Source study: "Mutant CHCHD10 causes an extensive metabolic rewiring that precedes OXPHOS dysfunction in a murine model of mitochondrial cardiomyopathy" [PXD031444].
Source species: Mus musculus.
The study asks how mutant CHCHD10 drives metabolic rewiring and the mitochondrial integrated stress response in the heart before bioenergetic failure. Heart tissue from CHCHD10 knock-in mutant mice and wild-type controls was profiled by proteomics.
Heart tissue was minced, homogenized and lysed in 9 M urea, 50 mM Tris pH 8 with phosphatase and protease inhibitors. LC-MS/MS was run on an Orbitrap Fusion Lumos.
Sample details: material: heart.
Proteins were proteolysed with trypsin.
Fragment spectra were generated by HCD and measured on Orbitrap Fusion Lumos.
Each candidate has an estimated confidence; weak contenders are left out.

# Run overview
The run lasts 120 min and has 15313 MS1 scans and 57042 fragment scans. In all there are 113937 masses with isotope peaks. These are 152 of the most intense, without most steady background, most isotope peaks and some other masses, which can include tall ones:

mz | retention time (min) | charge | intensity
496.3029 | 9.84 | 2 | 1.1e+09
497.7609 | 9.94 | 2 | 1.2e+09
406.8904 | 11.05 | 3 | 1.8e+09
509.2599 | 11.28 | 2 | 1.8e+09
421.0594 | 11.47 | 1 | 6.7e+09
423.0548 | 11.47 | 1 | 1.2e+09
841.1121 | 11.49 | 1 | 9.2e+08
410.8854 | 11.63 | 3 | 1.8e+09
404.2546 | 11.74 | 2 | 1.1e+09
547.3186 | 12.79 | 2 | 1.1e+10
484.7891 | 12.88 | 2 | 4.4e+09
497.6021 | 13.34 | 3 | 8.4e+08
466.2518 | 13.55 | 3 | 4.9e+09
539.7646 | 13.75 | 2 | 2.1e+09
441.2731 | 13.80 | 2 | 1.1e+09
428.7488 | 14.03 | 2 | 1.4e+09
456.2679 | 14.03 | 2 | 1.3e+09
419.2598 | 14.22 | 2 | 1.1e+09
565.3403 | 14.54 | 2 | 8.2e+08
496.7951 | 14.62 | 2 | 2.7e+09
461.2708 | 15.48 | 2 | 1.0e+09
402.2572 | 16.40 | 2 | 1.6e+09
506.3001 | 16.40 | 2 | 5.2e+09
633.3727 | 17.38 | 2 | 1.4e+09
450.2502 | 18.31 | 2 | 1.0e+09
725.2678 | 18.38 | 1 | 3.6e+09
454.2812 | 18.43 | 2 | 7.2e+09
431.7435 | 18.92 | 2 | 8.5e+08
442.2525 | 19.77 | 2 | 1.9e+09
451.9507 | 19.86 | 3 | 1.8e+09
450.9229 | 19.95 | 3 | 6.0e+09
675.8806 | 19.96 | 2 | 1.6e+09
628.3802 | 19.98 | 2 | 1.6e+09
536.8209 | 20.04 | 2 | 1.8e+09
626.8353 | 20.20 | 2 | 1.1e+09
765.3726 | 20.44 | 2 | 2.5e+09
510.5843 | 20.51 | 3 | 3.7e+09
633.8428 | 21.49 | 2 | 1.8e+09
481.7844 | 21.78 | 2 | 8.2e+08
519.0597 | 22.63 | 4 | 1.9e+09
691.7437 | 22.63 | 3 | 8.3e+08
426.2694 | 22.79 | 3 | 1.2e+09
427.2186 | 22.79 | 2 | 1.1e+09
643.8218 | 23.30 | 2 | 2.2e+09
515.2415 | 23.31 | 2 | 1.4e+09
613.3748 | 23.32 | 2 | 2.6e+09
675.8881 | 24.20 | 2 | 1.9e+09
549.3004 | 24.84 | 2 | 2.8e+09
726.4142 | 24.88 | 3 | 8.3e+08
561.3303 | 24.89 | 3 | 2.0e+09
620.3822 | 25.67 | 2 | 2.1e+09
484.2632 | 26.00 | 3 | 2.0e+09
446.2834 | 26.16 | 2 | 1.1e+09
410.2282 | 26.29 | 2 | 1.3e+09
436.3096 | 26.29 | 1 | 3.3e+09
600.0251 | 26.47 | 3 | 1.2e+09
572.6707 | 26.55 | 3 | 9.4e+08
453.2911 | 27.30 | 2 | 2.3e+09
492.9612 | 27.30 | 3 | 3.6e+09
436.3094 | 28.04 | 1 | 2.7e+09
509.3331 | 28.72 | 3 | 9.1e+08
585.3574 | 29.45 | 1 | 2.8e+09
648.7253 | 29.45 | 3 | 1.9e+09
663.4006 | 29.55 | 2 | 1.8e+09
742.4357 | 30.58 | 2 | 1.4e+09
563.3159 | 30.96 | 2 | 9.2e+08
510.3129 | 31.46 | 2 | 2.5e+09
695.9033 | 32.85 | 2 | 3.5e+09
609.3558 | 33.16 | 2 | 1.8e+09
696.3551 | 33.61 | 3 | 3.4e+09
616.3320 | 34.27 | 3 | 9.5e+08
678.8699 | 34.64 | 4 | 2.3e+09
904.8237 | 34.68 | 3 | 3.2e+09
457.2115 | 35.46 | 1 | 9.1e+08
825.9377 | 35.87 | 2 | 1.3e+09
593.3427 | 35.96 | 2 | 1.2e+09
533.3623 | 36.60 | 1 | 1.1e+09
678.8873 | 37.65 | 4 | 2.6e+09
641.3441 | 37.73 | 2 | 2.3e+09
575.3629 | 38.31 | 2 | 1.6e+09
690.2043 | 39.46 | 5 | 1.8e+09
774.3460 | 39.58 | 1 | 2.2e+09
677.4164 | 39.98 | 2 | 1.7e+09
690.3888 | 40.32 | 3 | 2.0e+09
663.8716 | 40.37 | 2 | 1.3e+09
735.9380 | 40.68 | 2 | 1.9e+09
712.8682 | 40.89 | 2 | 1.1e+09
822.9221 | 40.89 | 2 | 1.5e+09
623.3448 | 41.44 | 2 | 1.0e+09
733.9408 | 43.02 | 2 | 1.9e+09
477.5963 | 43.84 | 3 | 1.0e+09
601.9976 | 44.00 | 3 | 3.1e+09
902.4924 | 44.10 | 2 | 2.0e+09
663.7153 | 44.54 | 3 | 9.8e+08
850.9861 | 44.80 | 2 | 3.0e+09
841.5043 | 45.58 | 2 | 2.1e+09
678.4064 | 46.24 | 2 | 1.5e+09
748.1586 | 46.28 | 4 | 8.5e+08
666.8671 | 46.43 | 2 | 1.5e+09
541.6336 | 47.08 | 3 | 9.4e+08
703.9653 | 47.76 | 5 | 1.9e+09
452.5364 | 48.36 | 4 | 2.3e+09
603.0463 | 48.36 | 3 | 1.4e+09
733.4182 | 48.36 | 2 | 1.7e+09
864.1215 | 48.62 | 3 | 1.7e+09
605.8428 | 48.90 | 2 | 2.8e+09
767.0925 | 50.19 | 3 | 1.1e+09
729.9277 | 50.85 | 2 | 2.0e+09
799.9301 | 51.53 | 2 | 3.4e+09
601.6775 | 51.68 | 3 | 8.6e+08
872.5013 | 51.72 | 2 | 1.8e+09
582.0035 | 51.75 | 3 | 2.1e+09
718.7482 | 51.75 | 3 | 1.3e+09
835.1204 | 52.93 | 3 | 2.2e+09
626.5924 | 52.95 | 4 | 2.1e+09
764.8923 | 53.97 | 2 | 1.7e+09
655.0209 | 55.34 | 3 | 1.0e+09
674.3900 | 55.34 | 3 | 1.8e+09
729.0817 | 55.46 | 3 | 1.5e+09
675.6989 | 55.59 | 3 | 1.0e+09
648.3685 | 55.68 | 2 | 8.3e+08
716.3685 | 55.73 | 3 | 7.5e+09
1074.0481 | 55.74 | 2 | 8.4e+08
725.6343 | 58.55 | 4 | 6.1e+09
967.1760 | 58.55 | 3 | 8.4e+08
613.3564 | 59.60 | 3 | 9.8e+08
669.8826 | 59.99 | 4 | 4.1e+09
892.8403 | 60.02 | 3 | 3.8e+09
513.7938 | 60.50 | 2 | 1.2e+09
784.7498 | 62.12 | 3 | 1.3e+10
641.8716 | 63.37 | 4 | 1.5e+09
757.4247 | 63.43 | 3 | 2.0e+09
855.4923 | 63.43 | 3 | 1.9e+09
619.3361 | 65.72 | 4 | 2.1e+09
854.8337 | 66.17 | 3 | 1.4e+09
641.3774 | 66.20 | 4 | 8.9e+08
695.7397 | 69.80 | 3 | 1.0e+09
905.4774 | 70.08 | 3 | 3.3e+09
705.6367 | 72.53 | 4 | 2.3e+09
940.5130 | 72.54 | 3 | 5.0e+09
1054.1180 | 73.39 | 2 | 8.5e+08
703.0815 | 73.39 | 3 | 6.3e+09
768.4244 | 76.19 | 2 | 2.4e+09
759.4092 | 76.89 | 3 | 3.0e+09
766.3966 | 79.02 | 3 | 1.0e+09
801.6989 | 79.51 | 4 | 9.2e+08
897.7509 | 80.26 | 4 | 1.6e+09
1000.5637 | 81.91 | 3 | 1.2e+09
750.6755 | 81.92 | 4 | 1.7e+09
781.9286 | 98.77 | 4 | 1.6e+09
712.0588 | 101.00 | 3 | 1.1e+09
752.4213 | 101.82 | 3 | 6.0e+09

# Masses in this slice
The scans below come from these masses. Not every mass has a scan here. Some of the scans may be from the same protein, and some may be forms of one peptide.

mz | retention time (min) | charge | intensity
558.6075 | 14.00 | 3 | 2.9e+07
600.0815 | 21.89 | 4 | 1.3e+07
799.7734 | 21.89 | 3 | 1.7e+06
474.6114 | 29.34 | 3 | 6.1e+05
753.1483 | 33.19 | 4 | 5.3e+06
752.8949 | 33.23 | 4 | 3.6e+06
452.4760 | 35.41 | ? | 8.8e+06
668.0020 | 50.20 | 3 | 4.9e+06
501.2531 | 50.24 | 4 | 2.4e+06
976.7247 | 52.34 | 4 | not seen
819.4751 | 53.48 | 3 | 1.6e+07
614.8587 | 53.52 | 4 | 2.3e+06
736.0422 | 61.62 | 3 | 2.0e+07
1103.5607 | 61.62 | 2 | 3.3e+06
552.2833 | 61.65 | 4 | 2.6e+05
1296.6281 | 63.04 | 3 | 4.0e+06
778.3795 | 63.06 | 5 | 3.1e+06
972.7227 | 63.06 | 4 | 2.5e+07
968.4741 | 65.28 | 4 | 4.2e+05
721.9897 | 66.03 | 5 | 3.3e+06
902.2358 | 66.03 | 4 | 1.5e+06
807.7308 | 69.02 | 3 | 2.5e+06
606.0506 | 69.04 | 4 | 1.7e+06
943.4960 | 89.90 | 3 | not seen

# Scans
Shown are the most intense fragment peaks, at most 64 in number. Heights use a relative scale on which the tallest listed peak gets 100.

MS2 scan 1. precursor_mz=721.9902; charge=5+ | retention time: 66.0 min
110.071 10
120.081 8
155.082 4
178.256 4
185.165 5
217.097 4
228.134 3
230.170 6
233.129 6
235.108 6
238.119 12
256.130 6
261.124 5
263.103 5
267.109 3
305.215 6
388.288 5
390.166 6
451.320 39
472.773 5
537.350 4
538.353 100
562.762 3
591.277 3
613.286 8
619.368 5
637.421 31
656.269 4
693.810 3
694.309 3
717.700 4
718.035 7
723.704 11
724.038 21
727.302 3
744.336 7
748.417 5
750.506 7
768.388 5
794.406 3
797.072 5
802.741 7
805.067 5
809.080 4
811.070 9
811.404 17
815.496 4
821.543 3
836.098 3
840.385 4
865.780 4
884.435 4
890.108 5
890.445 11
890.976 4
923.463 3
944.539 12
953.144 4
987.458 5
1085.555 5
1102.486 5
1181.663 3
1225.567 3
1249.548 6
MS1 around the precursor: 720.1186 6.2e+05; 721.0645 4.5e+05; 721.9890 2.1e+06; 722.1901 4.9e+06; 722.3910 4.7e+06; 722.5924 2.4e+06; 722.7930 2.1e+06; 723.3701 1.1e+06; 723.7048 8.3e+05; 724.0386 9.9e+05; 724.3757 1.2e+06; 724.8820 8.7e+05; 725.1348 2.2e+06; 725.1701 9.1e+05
Suggested sequence: FDPYEHEALFHTPVEGK(+304.21)EPGTVALVSK(+304.21) [fairly confident, 90%]
From: GrpE protein homolog 1, mitochondrial (Grpel1, Q99LP6)
Ions assigned: 110.071 immonium H, 120.081 immonium F, 155.082 internal PG, 233.129 internal PY-CO, 235.108 a2, 238.119 internal PGT-H2O, 256.130 internal PGT, 261.124 internal PY, 263.103 b2, 267.109 internal EH, 305.215 tag ion, 390.166 internal PYE, 451.320 y1, 538.353 y2, 637.421 y3, 656.269 internal PYEHE, 693.810 b11(2+), 694.309 b11(2+) M+1, 727.302 internal PYEHEA, 744.336 b12(2+), 748.417 internal EGK(+304.21)E, 750.506 y4, 811.070 b18(3+), 811.404 b18(3+) M+1, 815.496 internal PVEGK(+304.21), 821.543 y5, 944.539 internal PVEGK(+304.21)E, 1102.486 b9, 1249.548 b10

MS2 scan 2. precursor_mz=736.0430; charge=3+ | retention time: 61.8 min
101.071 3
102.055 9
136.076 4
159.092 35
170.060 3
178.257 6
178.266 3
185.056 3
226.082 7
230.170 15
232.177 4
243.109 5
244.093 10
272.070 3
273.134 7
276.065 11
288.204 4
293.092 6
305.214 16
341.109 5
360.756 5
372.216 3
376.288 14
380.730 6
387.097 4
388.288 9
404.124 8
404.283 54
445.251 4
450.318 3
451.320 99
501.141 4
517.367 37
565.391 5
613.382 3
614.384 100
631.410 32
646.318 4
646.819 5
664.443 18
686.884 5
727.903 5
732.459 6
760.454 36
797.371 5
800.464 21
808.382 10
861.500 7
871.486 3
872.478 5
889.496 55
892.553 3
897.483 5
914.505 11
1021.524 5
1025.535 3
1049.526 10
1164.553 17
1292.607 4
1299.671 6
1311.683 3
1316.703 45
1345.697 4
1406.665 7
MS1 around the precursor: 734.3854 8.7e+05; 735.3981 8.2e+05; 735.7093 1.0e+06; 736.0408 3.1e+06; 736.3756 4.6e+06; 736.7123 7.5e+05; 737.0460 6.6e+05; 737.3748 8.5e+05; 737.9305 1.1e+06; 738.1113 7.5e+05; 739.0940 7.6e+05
Suggested sequence: (+304.21)-VLNEEC(+57.02)DQNWYK(+304.21) [confident, 99%]
From: Growth factor receptor-bound protein 2 (Grb2, Q60631)
Ions assigned: 101.071 immonium Q, 102.055 immonium E, 136.076 immonium Y, 159.092 immonium W, 226.082 internal NE-H2O, 243.109 internal QN, 244.093 internal NE, 276.065 internal C(+57.02)D, 305.214 tag ion, 376.288 a1, 404.124 internal C(+57.02)DQ, 404.283 b1, 451.320 y1, 517.367 b2, 614.384 y2, 631.410 b3, 732.459 a4, 760.454 b4, 800.464 y3, 861.500 a5, 871.486 b5-H2O, 889.496 b5, 897.483 y4-NH3, 914.505 y4, 1025.535 y5-NH3, 1049.526 b6, 1164.553 b7, 1292.607 b8, 1406.665 b9

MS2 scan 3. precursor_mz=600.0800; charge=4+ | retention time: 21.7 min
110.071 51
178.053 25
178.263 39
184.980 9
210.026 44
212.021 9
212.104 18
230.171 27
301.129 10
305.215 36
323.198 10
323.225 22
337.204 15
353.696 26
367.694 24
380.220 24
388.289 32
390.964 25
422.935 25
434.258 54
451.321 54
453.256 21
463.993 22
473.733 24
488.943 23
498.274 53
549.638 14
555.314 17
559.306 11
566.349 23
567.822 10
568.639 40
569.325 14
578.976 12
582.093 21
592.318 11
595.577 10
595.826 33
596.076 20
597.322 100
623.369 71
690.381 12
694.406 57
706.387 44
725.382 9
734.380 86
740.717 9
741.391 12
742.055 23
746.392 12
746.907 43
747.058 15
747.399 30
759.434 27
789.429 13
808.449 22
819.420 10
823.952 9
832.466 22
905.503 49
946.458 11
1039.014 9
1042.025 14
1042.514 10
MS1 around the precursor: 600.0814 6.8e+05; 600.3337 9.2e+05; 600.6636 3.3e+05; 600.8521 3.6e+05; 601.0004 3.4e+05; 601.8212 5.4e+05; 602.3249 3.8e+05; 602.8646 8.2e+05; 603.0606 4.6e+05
Suggested sequence: (+304.21)-EYHPDK(+304.21)NPNAGDK(+304.21) [confident, 99%]
From: DnaJ homolog subfamily A member 2 (Dnaja2, Q9QYJ0)
Ions assigned: 110.071 immonium H, 212.104 internal NP, 301.129 internal YH, 305.215 tag ion, 367.694 b3(2+), 434.258 b1, 451.321 y1, 453.256 y6(2+), 473.733 b5(2+), 498.274 b7(3+), 555.314 y10(3+), 566.349 y2, 568.639 b9(3+), 569.325 a2, 592.318 b10(3+), 595.577 p-H2O(4+), 595.826 p-NH3(4+), 596.076 p-NH3(4+) M+1, 597.322 b2, 623.369 y3, 694.406 y4, 706.387 a3, 734.380 b3, 746.907 b7(2+), 759.434 internal PDK(+304.21)N, 808.449 y5, 823.952 y10-NH3(2+), 832.466 y10(2+), 905.503 y6, 946.458 b5

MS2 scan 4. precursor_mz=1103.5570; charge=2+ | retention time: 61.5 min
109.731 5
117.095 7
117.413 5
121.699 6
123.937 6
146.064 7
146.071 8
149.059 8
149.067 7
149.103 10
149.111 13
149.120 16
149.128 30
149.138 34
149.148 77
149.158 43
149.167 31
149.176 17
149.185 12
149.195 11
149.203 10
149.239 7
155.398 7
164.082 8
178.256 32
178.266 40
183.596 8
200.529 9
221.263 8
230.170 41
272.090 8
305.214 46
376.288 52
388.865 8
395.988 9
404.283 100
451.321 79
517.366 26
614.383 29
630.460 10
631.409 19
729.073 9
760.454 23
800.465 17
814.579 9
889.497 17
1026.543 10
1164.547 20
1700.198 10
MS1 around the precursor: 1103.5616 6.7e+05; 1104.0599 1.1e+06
The same neutral mass as scan 2, in a different charge state and at about the same time. Shared peaks include scan 2's b2, b3, b4, b5, b7, y1, y2 and y3.
Suggested sequence: (+304.21)-VLNEEC(+57.02)DQNWYK(+304.21) [confident, 99%]
From: Growth factor receptor-bound protein 2 (Grb2, Q60631)
Ions assigned: 305.214 tag ion, 376.288 a1, 404.283 b1, 451.321 y1, 517.366 b2, 614.383 y2, 631.409 b3, 760.454 b4, 800.465 y3, 889.497 b5, 1164.547 b7

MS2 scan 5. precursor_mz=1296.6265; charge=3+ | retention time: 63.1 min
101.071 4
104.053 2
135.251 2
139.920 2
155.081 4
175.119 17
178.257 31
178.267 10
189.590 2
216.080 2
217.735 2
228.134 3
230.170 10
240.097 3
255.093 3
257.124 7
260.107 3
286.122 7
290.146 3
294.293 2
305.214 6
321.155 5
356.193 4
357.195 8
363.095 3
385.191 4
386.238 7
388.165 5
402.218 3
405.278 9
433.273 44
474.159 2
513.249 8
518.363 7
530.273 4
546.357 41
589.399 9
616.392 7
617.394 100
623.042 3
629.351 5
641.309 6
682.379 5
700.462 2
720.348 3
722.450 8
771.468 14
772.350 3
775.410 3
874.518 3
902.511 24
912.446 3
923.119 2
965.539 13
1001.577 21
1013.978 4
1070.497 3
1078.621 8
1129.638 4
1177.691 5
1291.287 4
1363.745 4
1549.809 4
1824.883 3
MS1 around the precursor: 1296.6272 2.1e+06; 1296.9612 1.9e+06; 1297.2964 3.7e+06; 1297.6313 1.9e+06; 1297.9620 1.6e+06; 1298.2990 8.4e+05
Suggested sequence: (+304.21)-QLAPGMVQQMQSVC(+57.02)SDC(+57.02)NGEGEVINEK(+304.21)DR [confident, 99%]
From: DnaJ homolog subfamily A member 2 (Dnaja2, Q9QYJ0)
Ions assigned: 101.071 immonium Q, 104.053 immonium M, 155.081 internal PG, 175.119 y1, 228.134 internal VQ, 257.124 internal QQ, 260.107 internal QM, 286.122 internal PGM, 290.146 y2, 305.214 tag ion, 356.193 internal VQQ, 363.095 internal C(+57.02)SD, 385.191 internal PGMV, 388.165 internal QQM, 405.278 a1, 433.273 b1, 513.249 internal PGMVQ, 518.363 a2, 546.357 b2, 589.399 a3, 617.394 b3, 641.309 internal PGMVQQ, 682.379 y9(2+), 722.450 y3, 771.468 b5, 775.410 y11(2+), 874.518 a6, 902.511 b6, 912.446 y13(2+), 965.539 y5, 1001.577 b7, 1078.621 y6, 1129.638 b8, 1177.691 y7, 1363.745 y9, 1549.809 y11

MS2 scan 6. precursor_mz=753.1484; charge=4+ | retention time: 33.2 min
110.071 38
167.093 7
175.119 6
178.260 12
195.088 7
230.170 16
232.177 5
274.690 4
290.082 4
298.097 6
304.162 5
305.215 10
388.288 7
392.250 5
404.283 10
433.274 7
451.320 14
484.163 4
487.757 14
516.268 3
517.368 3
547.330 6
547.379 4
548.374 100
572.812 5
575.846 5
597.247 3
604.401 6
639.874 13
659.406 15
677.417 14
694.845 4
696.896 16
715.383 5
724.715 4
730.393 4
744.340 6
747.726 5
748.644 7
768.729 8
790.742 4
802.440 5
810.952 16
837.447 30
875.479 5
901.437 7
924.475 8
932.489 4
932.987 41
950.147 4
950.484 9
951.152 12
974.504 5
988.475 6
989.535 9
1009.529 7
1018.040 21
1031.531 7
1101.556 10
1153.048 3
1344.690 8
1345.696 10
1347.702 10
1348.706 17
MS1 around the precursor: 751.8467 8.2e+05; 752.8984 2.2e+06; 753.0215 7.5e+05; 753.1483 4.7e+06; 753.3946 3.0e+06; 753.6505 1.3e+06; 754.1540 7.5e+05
Suggested sequence: (+304.21)-QK(+304.21)NNGQNLDEDLGHC(+57.02)EPK(+304.21) selected as M+1 [confident, 99%]
From: GrpE protein homolog 1, mitochondrial (Grpel1, Q99LP6)
Ions assigned: 110.071 immonium H, 167.093 internal GH-CO, 195.088 internal GH, 274.690 y2(2+), 290.082 internal C(+57.02)E, 298.097 internal HC(+57.02), 305.215 tag ion, 433.274 b1, 451.320 y1, 484.163 internal GHC(+57.02)E, 487.757 y5(2+), 516.268 y6(2+), 547.330 b4(2+), 548.374 y2, 572.812 y7(2+), 575.846 b5(2+), 639.874 b6(2+), 659.406 y3-H2O, 677.417 y3, 694.845 y9(2+), 696.896 b7(2+), 724.715 b14(3+), 748.644 p-NH3(4+), 802.440 b9-NH3(2+), 810.952 b9(2+), 837.447 y4, 875.479 b10(2+), 924.475 b11-NH3(2+), 932.987 b11(2+), 974.504 y5, 989.535 b12(2+), 1009.529 b13-NH3(2+), 1018.040 b13(2+), 1031.531 y6

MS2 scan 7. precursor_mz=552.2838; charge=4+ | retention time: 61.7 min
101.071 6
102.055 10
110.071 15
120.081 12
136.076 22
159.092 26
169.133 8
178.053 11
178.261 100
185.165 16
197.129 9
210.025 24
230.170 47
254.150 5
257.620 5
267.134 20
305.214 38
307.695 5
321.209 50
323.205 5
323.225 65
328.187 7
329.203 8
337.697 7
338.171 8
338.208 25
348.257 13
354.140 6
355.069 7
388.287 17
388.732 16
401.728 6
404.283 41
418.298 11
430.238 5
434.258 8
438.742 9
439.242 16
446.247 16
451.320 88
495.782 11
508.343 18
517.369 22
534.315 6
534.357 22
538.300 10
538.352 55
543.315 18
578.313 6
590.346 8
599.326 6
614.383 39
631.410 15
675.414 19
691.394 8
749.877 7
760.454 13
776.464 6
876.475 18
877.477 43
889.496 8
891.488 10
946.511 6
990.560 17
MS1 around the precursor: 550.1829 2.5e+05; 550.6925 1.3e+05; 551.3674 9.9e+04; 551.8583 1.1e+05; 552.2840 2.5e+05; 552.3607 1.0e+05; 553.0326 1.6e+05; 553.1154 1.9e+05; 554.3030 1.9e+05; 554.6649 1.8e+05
Same neutral mass as scan 2, at another charge and at about the same time. Recurring here: scan 2's b1, b2, b3, b4, b5, y1 and y2.
Suggested sequence: (+304.21)-VLNEEC(+57.02)DQNWYK(+304.21) [confident, 99%]
From: Growth factor receptor-bound protein 2 (Grb2, Q60631)
Ions assigned: 101.071 immonium Q, 102.055 immonium E, 136.076 immonium Y, 159.092 immonium W, 305.214 tag ion, 307.695 y2(2+), 404.283 b1, 451.320 y1, 517.369 b2, 614.383 y2, 631.410 b3, 760.454 b4, 889.496 b5

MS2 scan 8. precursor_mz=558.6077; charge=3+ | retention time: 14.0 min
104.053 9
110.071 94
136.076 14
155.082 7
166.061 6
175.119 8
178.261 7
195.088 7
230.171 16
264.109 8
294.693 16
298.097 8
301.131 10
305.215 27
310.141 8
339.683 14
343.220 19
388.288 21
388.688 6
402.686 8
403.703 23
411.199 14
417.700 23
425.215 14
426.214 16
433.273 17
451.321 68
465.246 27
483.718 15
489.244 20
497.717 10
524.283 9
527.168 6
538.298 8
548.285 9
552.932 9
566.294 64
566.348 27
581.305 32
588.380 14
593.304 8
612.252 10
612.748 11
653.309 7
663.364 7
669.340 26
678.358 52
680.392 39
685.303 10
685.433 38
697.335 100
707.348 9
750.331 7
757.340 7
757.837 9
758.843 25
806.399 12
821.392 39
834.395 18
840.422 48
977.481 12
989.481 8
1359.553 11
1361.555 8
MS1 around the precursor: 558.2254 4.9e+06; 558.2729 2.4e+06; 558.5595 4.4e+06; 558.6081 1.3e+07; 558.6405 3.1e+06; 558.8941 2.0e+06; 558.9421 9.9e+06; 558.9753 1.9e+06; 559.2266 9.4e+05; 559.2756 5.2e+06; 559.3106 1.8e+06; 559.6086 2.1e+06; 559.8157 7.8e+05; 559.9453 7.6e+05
Suggested sequence: (+304.21)-C(+57.02)TMHC(+57.02)NDK(+304.21) [confident, 99%]
From: Protein FAM136A (Fam136a, Q9CR98)
Ions assigned: 104.053 immonium M, 110.071 immonium H, 298.097 internal HC(+57.02), 305.215 tag ion, 417.700 b4(2+), 451.321 y1, 465.246 b1, 489.244 y5(2+), 497.717 b5(2+), 527.168 internal HC(+57.02)ND, 538.298 a2, 548.285 b2-H2O, 552.932 p-NH3(3+), 566.294 b2, 566.348 y2, 612.252 b7(2+), 612.748 b7(2+) M+1, 663.364 y3-NH3, 669.340 a3, 680.392 y3, 697.335 b3, 806.399 a4, 834.395 b4, 840.422 y4, 977.481 y5

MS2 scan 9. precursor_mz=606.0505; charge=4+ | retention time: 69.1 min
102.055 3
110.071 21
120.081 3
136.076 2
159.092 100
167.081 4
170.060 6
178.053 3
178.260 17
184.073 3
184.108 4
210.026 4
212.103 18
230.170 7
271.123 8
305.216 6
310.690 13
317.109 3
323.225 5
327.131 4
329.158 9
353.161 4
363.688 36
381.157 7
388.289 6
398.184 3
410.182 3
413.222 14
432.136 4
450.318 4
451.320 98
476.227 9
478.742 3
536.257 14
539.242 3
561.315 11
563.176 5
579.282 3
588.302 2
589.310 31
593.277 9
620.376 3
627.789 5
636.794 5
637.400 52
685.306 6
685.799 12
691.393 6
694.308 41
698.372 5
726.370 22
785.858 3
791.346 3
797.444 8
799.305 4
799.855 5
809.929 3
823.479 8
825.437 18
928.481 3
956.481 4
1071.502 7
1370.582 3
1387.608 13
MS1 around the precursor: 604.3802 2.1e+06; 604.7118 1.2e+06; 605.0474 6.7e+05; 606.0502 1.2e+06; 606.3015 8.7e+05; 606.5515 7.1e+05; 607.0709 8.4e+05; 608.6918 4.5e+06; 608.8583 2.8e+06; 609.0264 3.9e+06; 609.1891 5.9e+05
Suggested sequence: RGDFIHVMDNSDPNWWK(+304.21) [confident, 99%]
From: Growth factor receptor-bound protein 2 (Grb2, Q60631)
Ions assigned: 110.071 immonium H, 120.081 immonium F, 159.092 immonium W, 184.108 internal PN-CO, 212.103 internal PN, 305.216 tag ion, 310.690 y2-NH3(2+), 317.109 internal DNS, 327.131 internal DPN, 329.158 b3, 363.688 b6(2+), 398.184 internal PNW, 413.222 b7(2+), 432.136 internal DNSD, 451.320 y1, 476.227 b4, 478.742 b8(2+), 536.257 b9(2+), 561.315 a5, 589.310 b5, 593.277 b10(2+), 620.376 y2-NH3, 627.789 b11-H2O(2+), 636.794 b11(2+), 637.400 y2, 685.306 b12-H2O(2+), 685.799 b12-NH3(2+), 694.308 b12(2+), 698.372 a6, 726.370 b6, 791.346 b14-NH3(2+), 797.444 a7, 799.855 b14(2+), 823.479 y3, 825.437 b7, 928.481 a8, 956.481 b8, 1071.502 b9, 1370.582 b12-NH3, 1387.608 b12

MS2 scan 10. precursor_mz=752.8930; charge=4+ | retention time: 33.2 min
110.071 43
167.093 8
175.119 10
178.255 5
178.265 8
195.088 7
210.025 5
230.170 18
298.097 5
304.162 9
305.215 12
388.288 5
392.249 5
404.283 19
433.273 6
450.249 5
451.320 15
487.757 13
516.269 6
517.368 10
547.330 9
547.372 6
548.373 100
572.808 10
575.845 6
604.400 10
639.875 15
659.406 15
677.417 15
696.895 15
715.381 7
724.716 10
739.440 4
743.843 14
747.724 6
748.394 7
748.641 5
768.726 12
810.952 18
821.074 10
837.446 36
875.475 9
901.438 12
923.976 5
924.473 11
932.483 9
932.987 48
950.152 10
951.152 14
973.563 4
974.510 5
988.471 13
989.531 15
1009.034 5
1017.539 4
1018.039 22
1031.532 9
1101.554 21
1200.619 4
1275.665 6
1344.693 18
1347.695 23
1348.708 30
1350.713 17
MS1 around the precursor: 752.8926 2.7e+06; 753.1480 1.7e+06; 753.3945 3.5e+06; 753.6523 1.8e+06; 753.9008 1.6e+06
Suggested sequence: (+304.21)-QK(+304.21)NNGQNLDEDLGHC(+57.02)EPK(+304.21) [fairly confident, 90%]
From: GrpE protein homolog 1, mitochondrial (Grpel1, Q99LP6)
Ions assigned: 110.071 immonium H, 167.093 internal GH-CO, 195.088 internal GH, 298.097 internal HC(+57.02), 305.215 tag ion, 433.273 b1, 451.320 y1, 487.757 y5(2+), 516.269 y6(2+), 547.330 b4(2+), 548.373 y2, 572.808 y7(2+), 575.845 b5(2+), 639.875 b6(2+), 659.406 y3-H2O, 677.417 y3, 696.895 b7(2+), 724.716 b14(3+), 743.843 y10-NH3(2+), 748.394 p-H2O(4+), 748.641 p-NH3(4+), 810.952 b9(2+), 821.074 b16(3+), 837.446 y4, 875.475 b10(2+), 923.976 b11-H2O(2+), 924.473 b11-NH3(2+), 932.987 b11(2+), 974.510 y5, 989.531 b12(2+), 1009.034 b13-H2O(2+), 1018.039 b13(2+), 1031.532 y6
Probable second peptide in the scan: (+304.21)-VLSPSGQVEER, charge 2, m/z 752.92; its peaks: 175.119 y1, 304.162 y2, 517.368 b2, 604.400 b3, 901.438 y8, 973.563 b7, 988.471 y9, 1101.554 y10

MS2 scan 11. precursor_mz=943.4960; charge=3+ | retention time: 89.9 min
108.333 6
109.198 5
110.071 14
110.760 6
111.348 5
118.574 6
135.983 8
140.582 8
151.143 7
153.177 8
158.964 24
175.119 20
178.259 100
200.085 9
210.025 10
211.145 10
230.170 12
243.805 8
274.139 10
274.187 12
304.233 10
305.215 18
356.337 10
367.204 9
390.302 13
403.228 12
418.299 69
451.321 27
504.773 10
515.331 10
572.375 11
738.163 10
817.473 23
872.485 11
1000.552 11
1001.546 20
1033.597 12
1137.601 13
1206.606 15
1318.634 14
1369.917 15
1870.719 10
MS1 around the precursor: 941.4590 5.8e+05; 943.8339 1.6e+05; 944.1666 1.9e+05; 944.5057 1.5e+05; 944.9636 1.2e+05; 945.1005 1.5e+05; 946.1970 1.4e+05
Suggested sequence: (+304.21)-LPGFSDSNVIEVEHQLQVEEVR [fairly confident, 90%]
From: Lysyl oxidase homolog 3 (Loxl3, Q9Z175)
Ions assigned: 110.071 immonium H, 175.119 y1, 274.187 y2, 305.215 tag ion, 390.302 a1, 403.228 y3, 418.299 b1, 572.375 b3, 872.485 y7, 1000.552 y8, 1137.601 y9

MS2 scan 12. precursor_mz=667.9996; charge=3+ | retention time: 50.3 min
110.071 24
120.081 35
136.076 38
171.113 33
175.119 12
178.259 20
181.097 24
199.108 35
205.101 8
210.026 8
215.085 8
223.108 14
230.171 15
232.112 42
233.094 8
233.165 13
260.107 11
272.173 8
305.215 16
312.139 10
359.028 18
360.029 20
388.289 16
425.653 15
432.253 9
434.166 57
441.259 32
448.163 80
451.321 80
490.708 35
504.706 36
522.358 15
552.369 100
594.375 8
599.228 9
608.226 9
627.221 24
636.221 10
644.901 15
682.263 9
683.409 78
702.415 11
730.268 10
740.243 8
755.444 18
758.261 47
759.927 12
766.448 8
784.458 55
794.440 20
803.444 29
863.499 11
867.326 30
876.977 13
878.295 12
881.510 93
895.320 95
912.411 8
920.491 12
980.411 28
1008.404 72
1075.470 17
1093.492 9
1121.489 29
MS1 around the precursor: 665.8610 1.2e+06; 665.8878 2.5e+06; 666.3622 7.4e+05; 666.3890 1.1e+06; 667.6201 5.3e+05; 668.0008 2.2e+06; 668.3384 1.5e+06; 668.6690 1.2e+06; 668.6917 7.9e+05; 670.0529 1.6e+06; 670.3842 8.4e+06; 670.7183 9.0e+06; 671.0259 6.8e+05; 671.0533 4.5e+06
Suggested sequence: C(+57.02)VDDHMHLIPTMTK(+304.21) [confident, 99%]
From: Protein FAM136A (Fam136a, Q9CR98)
Ions assigned: 110.071 immonium H, 171.113 internal PT-CO, 181.097 internal PT-H2O, 199.108 internal PT, 205.101 internal TM-CO, 215.085 internal TM-H2O, 232.112 a2, 233.094 internal TM, 260.107 b2, 305.215 tag ion, 432.253 y5-H2O(2+), 441.259 y5(2+), 448.163 b7(2+), 451.321 y1, 504.706 b8(2+), 552.369 y2, 599.228 a5, 627.221 b5, 683.409 y3, 730.268 a6, 740.243 b6-H2O, 758.261 b6, 766.448 y4-H2O, 784.458 y4, 863.499 y5-H2O, 867.326 a7, 881.510 y5, 895.320 b7, 980.411 a8, 1008.404 b8, 1093.492 a9, 1121.489 b9

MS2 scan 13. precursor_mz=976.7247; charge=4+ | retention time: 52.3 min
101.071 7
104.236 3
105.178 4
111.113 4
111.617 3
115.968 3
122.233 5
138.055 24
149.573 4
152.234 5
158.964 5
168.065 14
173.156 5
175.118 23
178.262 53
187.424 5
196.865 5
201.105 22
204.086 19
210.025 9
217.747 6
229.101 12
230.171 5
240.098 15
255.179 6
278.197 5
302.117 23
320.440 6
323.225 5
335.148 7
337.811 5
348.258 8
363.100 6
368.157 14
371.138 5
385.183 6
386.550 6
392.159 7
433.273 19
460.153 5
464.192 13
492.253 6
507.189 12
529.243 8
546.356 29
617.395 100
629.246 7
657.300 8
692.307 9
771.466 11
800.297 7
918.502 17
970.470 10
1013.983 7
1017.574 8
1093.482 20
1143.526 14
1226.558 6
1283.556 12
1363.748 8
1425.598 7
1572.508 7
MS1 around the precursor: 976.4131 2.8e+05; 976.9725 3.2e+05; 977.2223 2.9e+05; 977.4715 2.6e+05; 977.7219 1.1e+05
Compared with scan 5, this peptide measures about 16.01 Da heavier. Recurring here: that scan's b1, b2, b3, b5, y1 and y9. Shifted by that mass: that scan's b6 to 918.502, b7 to 1017.574.
Suggested sequence: (+304.21)-QLAPGM(+15.99)VQQMQSVC(+57.02)SDC(+57.02)NGEGEVINEK(+304.21)DR [fairly confident, 90%]
From: DnaJ homolog subfamily A member 2 (Dnaja2, Q9QYJ0)
Ions assigned: 101.071 immonium Q, 175.118 y1, 302.117 internal PGM(+15.99), 433.273 b1, 529.243 internal PGM(+15.99)VQ, 546.356 b2, 617.395 b3, 657.300 internal PGM(+15.99)VQQ, 771.466 b5, 918.502 b6, 1017.574 b7, 1093.482 y16(2+), 1363.748 y9

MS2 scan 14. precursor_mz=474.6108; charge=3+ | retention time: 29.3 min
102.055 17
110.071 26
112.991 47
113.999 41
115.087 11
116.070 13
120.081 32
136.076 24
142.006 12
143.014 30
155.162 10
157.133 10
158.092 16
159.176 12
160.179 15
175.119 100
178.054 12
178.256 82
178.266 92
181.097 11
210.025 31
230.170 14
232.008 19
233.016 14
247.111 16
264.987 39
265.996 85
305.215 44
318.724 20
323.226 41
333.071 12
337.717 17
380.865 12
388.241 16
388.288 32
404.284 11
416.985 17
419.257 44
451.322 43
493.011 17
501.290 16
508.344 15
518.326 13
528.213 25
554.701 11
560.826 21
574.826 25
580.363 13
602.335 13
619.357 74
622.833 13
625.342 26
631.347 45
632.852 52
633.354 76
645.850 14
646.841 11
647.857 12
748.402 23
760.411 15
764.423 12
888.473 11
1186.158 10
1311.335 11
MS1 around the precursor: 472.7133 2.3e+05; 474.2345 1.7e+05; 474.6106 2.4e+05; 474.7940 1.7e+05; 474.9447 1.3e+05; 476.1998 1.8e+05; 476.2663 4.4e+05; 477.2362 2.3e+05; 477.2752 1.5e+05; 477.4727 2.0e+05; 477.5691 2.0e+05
Suggested sequence: (+304.21)-NVREPTFVR [confident, 99%]
From: Diacylglycerol kinase zeta (Dgkz, Q80UP3)
Ions assigned: 102.055 immonium E, 120.081 immonium F, 158.092 y1-NH3, 175.119 y1, 305.215 tag ion, 337.717 b3(2+), 419.257 b1, 501.290 b6(2+), 518.326 b2, 574.826 b7(2+), 602.335 y5-NH3, 619.357 y5, 748.402 y6

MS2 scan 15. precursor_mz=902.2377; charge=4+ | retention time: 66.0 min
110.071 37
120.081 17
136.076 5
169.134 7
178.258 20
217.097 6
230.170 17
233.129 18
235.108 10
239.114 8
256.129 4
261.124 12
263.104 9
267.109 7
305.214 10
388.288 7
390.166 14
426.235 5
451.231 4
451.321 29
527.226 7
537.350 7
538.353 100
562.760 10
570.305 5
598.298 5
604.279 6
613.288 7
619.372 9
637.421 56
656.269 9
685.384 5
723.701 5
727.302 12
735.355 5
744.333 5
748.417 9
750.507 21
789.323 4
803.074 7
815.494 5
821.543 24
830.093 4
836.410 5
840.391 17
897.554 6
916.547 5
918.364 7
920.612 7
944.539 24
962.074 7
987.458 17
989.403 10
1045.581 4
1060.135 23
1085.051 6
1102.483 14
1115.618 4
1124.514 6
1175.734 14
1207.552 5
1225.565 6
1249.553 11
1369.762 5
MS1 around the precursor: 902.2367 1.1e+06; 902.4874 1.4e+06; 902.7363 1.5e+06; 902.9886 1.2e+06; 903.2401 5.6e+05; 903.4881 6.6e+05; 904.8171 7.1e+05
The same neutral mass as scan 1, at another charge and at about the same time. Shared peaks include that scan's b9, b10, b12(2+), y1, y2, y3, y4 and y5.
Suggested sequence: FDPYEHEALFHTPVEGK(+304.21)EPGTVALVSK(+304.21) [confident, 99%]
From: GrpE protein homolog 1, mitochondrial (Grpel1, Q99LP6)
Ions assigned: 110.071 immonium H, 120.081 immonium F, 136.076 immonium Y, 233.129 internal PY-CO, 235.108 a2, 239.114 internal HT, 256.129 internal PGT, 261.124 internal PY, 263.104 b2, 267.109 internal EH, 305.214 tag ion, 390.166 internal PYE, 426.235 internal PGTVA, 451.231 internal HEAL, 451.321 y1, 527.226 internal PYEH, 538.353 y2, 619.372 internal EGK(+304.21), 637.421 y3, 656.269 internal PYEHE, 727.302 internal PYEHEA, 744.333 b12(2+), 748.417 internal EGK(+304.21)E, 750.507 y4, 789.323 b6, 815.494 internal PVEGK(+304.21), 821.543 y5, 897.554 y12(2+), 918.364 b7, 920.612 y6, 944.539 internal PVEGK(+304.21)E, 962.074 y13(2+), 989.403 b8, 1060.135 y15(2+), 1102.483 b9, 1175.734 y9, 1249.553 b10

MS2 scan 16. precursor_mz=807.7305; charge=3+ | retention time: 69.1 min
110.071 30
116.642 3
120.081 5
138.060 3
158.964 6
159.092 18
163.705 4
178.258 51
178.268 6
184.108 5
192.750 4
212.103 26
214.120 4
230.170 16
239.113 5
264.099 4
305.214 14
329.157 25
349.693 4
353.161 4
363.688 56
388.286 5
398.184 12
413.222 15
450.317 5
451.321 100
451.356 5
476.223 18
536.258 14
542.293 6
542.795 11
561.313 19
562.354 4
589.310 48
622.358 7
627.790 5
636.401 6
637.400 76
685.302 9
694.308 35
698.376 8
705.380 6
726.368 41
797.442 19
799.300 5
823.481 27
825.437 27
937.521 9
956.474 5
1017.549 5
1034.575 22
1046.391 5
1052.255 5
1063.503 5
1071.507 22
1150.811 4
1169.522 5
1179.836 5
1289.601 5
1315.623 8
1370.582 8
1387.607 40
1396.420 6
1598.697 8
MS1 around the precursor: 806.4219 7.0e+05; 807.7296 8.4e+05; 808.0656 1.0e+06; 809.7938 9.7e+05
The same neutral mass as scan 9, in a different charge state and at about the same time. Recurring here: that scan's b8, b9, b9(2+), b12, b12(2+), y1, y2 and y3.
Suggested sequence: RGDFIHVMDNSDPNWWK(+304.21) [confident, 99%]
From: Growth factor receptor-bound protein 2 (Grb2, Q60631)
Ions assigned: 110.071 immonium H, 120.081 immonium F, 159.092 immonium W, 184.108 internal PN-CO, 212.103 internal PN, 305.214 tag ion, 329.157 b3, 363.688 b6(2+), 398.184 internal PNW, 413.222 b7(2+), 451.321 y1, 476.223 b4, 536.258 b9(2+), 561.313 a5, 589.310 b5, 627.790 b11-H2O(2+), 637.400 y2, 685.302 b12-H2O(2+), 694.308 b12(2+), 698.376 a6, 726.368 b6, 797.442 a7, 823.481 y3, 825.437 b7, 937.521 y4, 956.474 b8, 1017.549 y5-NH3, 1034.575 y5, 1071.507 b9, 1370.582 b12-NH3, 1387.607 b12, 1598.697 b14

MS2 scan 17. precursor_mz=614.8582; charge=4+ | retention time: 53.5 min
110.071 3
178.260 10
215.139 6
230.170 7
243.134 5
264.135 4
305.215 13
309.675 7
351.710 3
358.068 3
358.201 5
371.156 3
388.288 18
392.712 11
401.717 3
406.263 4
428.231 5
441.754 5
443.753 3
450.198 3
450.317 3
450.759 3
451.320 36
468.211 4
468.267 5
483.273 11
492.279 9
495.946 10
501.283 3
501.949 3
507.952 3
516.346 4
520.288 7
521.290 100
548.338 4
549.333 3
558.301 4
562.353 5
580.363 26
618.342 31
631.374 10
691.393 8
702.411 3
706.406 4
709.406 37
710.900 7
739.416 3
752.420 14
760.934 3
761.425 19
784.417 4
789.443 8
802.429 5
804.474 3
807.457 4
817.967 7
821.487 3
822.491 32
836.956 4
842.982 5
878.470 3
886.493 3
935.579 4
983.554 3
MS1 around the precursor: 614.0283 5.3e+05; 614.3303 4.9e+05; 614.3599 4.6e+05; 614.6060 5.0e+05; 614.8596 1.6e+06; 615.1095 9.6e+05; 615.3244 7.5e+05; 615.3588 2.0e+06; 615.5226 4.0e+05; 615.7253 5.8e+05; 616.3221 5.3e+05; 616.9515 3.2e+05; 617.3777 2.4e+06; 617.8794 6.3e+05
Suggested sequence: (+304.21)-TDPPSADK(+304.21)TLLEEK(+304.21) [confident, 99%]
From: GrpE protein homolog 1, mitochondrial (Grpel1, Q99LP6)
Ions assigned: 215.139 internal TL, 243.134 internal LE, 305.215 tag ion, 371.156 internal PSAD, 406.263 b1, 451.320 y1, 468.211 internal PPSAD, 521.290 b2, 548.338 internal DK(+304.21), 562.353 y2-H2O, 580.363 y2, 618.342 b3, 691.393 y3-H2O, 706.406 internal SADK(+304.21), 709.406 y3, 710.900 b8(2+), 752.420 b9-H2O(2+), 761.425 b9(2+), 784.417 b5-H2O, 802.429 b5, 804.474 y4-H2O, 817.967 b10(2+), 822.491 y4, 935.579 y5

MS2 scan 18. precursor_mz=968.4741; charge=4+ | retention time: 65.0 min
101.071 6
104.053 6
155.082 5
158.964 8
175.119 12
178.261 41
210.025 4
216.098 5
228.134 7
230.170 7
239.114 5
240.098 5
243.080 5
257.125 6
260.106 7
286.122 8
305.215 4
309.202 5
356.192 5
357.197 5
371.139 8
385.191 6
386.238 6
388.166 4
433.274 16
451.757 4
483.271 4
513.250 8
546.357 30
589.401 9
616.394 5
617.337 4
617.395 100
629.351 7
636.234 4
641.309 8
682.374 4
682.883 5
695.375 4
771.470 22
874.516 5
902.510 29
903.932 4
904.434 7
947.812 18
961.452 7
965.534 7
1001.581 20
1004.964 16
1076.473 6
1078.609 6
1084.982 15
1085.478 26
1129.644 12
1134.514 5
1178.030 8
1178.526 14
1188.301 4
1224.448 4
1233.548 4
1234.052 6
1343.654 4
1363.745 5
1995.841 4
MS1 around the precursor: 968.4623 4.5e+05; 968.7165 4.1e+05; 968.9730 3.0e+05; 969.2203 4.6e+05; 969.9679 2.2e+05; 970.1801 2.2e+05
Suggested sequence: (+304.21)-QLAPGMVQQMQSVC(+57.02)SDC(+57.02)N(-17.03)GEGEVINEK(+304.21)DR [tentative, 40%]
From: DnaJ homolog subfamily A member 2 (Dnaja2, Q9QYJ0), if the peptide is right
Ions assigned: 101.071 immonium Q, 104.053 immonium M, 155.082 internal PG, 175.119 y1, 216.098 internal QS, 228.134 internal VQ, 257.125 internal QQ, 260.106 internal QM, 286.122 internal PGM, 305.215 tag ion, 356.192 internal VQQ, 385.191 internal PGMV, 388.166 internal QQM, 433.274 b1, 483.271 y5(2+), 513.250 internal PGMVQ, 546.357 b2, 589.401 a3, 617.395 b3, 641.309 y14(3+), 682.374 y9(2+), 771.470 b5, 874.516 a6, 902.510 b6, 903.932 y13(2+), 904.434 y13(2+) M+1, 961.452 y14(2+), 965.534 y5, 1001.581 b7, 1004.964 y15(2+), 1076.473 y16-NH3(2+), 1078.609 y6, 1084.982 y16(2+), 1085.478 y26(3+), 1129.644 b8, 1134.514 y17(2+), 1178.030 y18(2+), 1178.526 y18(2+) M+1, 1233.548 y19-NH3(2+), 1234.052 y19-NH3(2+) M+1, 1363.745 y9

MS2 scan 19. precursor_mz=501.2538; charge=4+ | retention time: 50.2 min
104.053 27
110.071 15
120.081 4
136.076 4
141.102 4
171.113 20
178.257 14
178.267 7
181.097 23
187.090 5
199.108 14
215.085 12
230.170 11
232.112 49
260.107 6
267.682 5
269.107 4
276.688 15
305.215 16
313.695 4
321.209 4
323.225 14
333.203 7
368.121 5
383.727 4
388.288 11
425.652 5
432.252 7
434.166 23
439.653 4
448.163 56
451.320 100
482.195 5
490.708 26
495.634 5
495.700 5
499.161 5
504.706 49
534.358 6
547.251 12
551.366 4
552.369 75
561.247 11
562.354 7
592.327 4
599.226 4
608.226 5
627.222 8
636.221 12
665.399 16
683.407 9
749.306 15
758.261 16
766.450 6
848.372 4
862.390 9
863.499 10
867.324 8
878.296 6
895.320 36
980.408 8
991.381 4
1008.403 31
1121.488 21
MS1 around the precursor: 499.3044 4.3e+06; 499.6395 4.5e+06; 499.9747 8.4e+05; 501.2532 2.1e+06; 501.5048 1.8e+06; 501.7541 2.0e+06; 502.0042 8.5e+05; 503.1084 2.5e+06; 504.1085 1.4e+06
The same neutral mass as scan 12, in a different charge state and at about the same time. Shared peaks include that scan's b7, b7(2+), b8, b8(2+), b9, y1, y2 and y3.
Suggested sequence: C(+57.02)VDDHMHLIPTMTK(+304.21) [confident, 99%]
From: Protein FAM136A (Fam136a, Q9CR98)
Ions assigned: 104.053 immonium M, 110.071 immonium H, 171.113 internal PT-CO, 181.097 internal PT-H2O, 199.108 internal PT, 232.112 a2, 260.107 b2, 267.682 y2-H2O(2+), 269.107 internal HM, 276.688 y2(2+), 305.215 tag ion, 333.203 y3-H2O(2+), 368.121 internal DDH, 383.727 y4-H2O(2+), 432.252 y5-H2O(2+), 448.163 b7(2+), 451.320 y1, 495.700 b8-H2O(2+), 499.161 internal DDHM, 504.706 b8(2+), 534.358 y2-H2O, 552.369 y2, 561.247 b9(2+), 599.226 a5, 627.222 b5, 665.399 y3-H2O, 683.407 y3, 758.261 b6, 766.450 y4-H2O, 863.499 y5-H2O, 867.324 a7, 895.320 b7, 980.408 a8, 1008.403 b8, 1121.488 b9

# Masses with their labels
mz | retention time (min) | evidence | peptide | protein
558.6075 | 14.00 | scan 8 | (+304.21)-C(+57.02)TMHC(+57.02)NDK(+304.21) | Fam136a
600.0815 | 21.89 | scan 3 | (+304.21)-EYHPDK(+304.21)NPNAGDK(+304.21) | Dnaja2
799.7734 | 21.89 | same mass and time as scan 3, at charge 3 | (+304.21)-EYHPDK(+304.21)NPNAGDK(+304.21) | Dnaja2
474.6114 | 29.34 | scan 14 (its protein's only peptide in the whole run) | (+304.21)-NVREPTFVR | Dgkz (rests on one peptide)
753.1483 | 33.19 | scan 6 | (+304.21)-QK(+304.21)NNGQNLDEDLGHC(+57.02)EPK(+304.21) selected as M+1 | Grpel1
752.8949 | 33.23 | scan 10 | (+304.21)-QK(+304.21)NNGQNLDEDLGHC(+57.02)EPK(+304.21) | Grpel1
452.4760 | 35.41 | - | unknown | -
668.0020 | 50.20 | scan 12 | C(+57.02)VDDHMHLIPTMTK(+304.21) | Fam136a
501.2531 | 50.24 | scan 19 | C(+57.02)VDDHMHLIPTMTK(+304.21) | Fam136a
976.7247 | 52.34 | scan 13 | (+304.21)-QLAPGM(+15.99)VQQMQSVC(+57.02)SDC(+57.02)NGEGEVINEK(+304.21)DR | Dnaja2
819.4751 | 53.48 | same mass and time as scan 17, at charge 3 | (+304.21)-TDPPSADK(+304.21)TLLEEK(+304.21) | Grpel1
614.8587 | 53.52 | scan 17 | (+304.21)-TDPPSADK(+304.21)TLLEEK(+304.21) | Grpel1
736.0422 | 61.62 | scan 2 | (+304.21)-VLNEEC(+57.02)DQNWYK(+304.21) | Grb2
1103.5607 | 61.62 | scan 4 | (+304.21)-VLNEEC(+57.02)DQNWYK(+304.21) | Grb2
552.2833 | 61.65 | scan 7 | (+304.21)-VLNEEC(+57.02)DQNWYK(+304.21) | Grb2
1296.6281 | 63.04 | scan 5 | (+304.21)-QLAPGMVQQMQSVC(+57.02)SDC(+57.02)NGEGEVINEK(+304.21)DR | Dnaja2
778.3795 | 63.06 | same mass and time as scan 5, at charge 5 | (+304.21)-QLAPGMVQQMQSVC(+57.02)SDC(+57.02)NGEGEVINEK(+304.21)DR | Dnaja2
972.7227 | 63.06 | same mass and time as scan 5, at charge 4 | (+304.21)-QLAPGMVQQMQSVC(+57.02)SDC(+57.02)NGEGEVINEK(+304.21)DR | Dnaja2
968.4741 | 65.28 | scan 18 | (+304.21)-QLAPGMVQQMQSVC(+57.02)SDC(+57.02)N(-17.03)GEGEVINEK(+304.21)DR (only a guess) | Dnaja2, if the peptide is right
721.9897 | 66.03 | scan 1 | FDPYEHEALFHTPVEGK(+304.21)EPGTVALVSK(+304.21) | Grpel1
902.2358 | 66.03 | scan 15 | FDPYEHEALFHTPVEGK(+304.21)EPGTVALVSK(+304.21) | Grpel1
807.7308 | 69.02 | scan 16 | RGDFIHVMDNSDPNWWK(+304.21) | Grb2
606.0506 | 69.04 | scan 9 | RGDFIHVMDNSDPNWWK(+304.21) | Grb2
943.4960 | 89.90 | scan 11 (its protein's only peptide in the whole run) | (+304.21)-LPGFSDSNVIEVEHQLQVEEVR | Loxl3 (rests on one peptide)

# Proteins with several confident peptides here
- Scans 1, 6, 10, 15 and 17: 3 peptides of GrpE protein homolog 1, mitochondrial (Grpel1, Q99LP6). These scans cover residues 33-64 and 170-196 of its 217 residues.
- Scans 2, 4, 7, 9 and 16: 2 peptides of Growth factor receptor-bound protein 2 (Grb2, Q60631). These scans cover residues 27-38 and 179-195 of its 217 residues.
- Scans 3, 5 and 13: 2 peptides of DnaJ homolog subfamily A member 2 (Dnaja2, Q9QYJ0). These scans cover residues 34-46 and 173-201 of its 412 residues. Scan 18 may belong here too.
- Scans 8, 12 and 19: 2 peptides of Protein FAM136A (Fam136a, Q9CR98). These scans cover residues 82-89 and 114-127 of its 138 residues.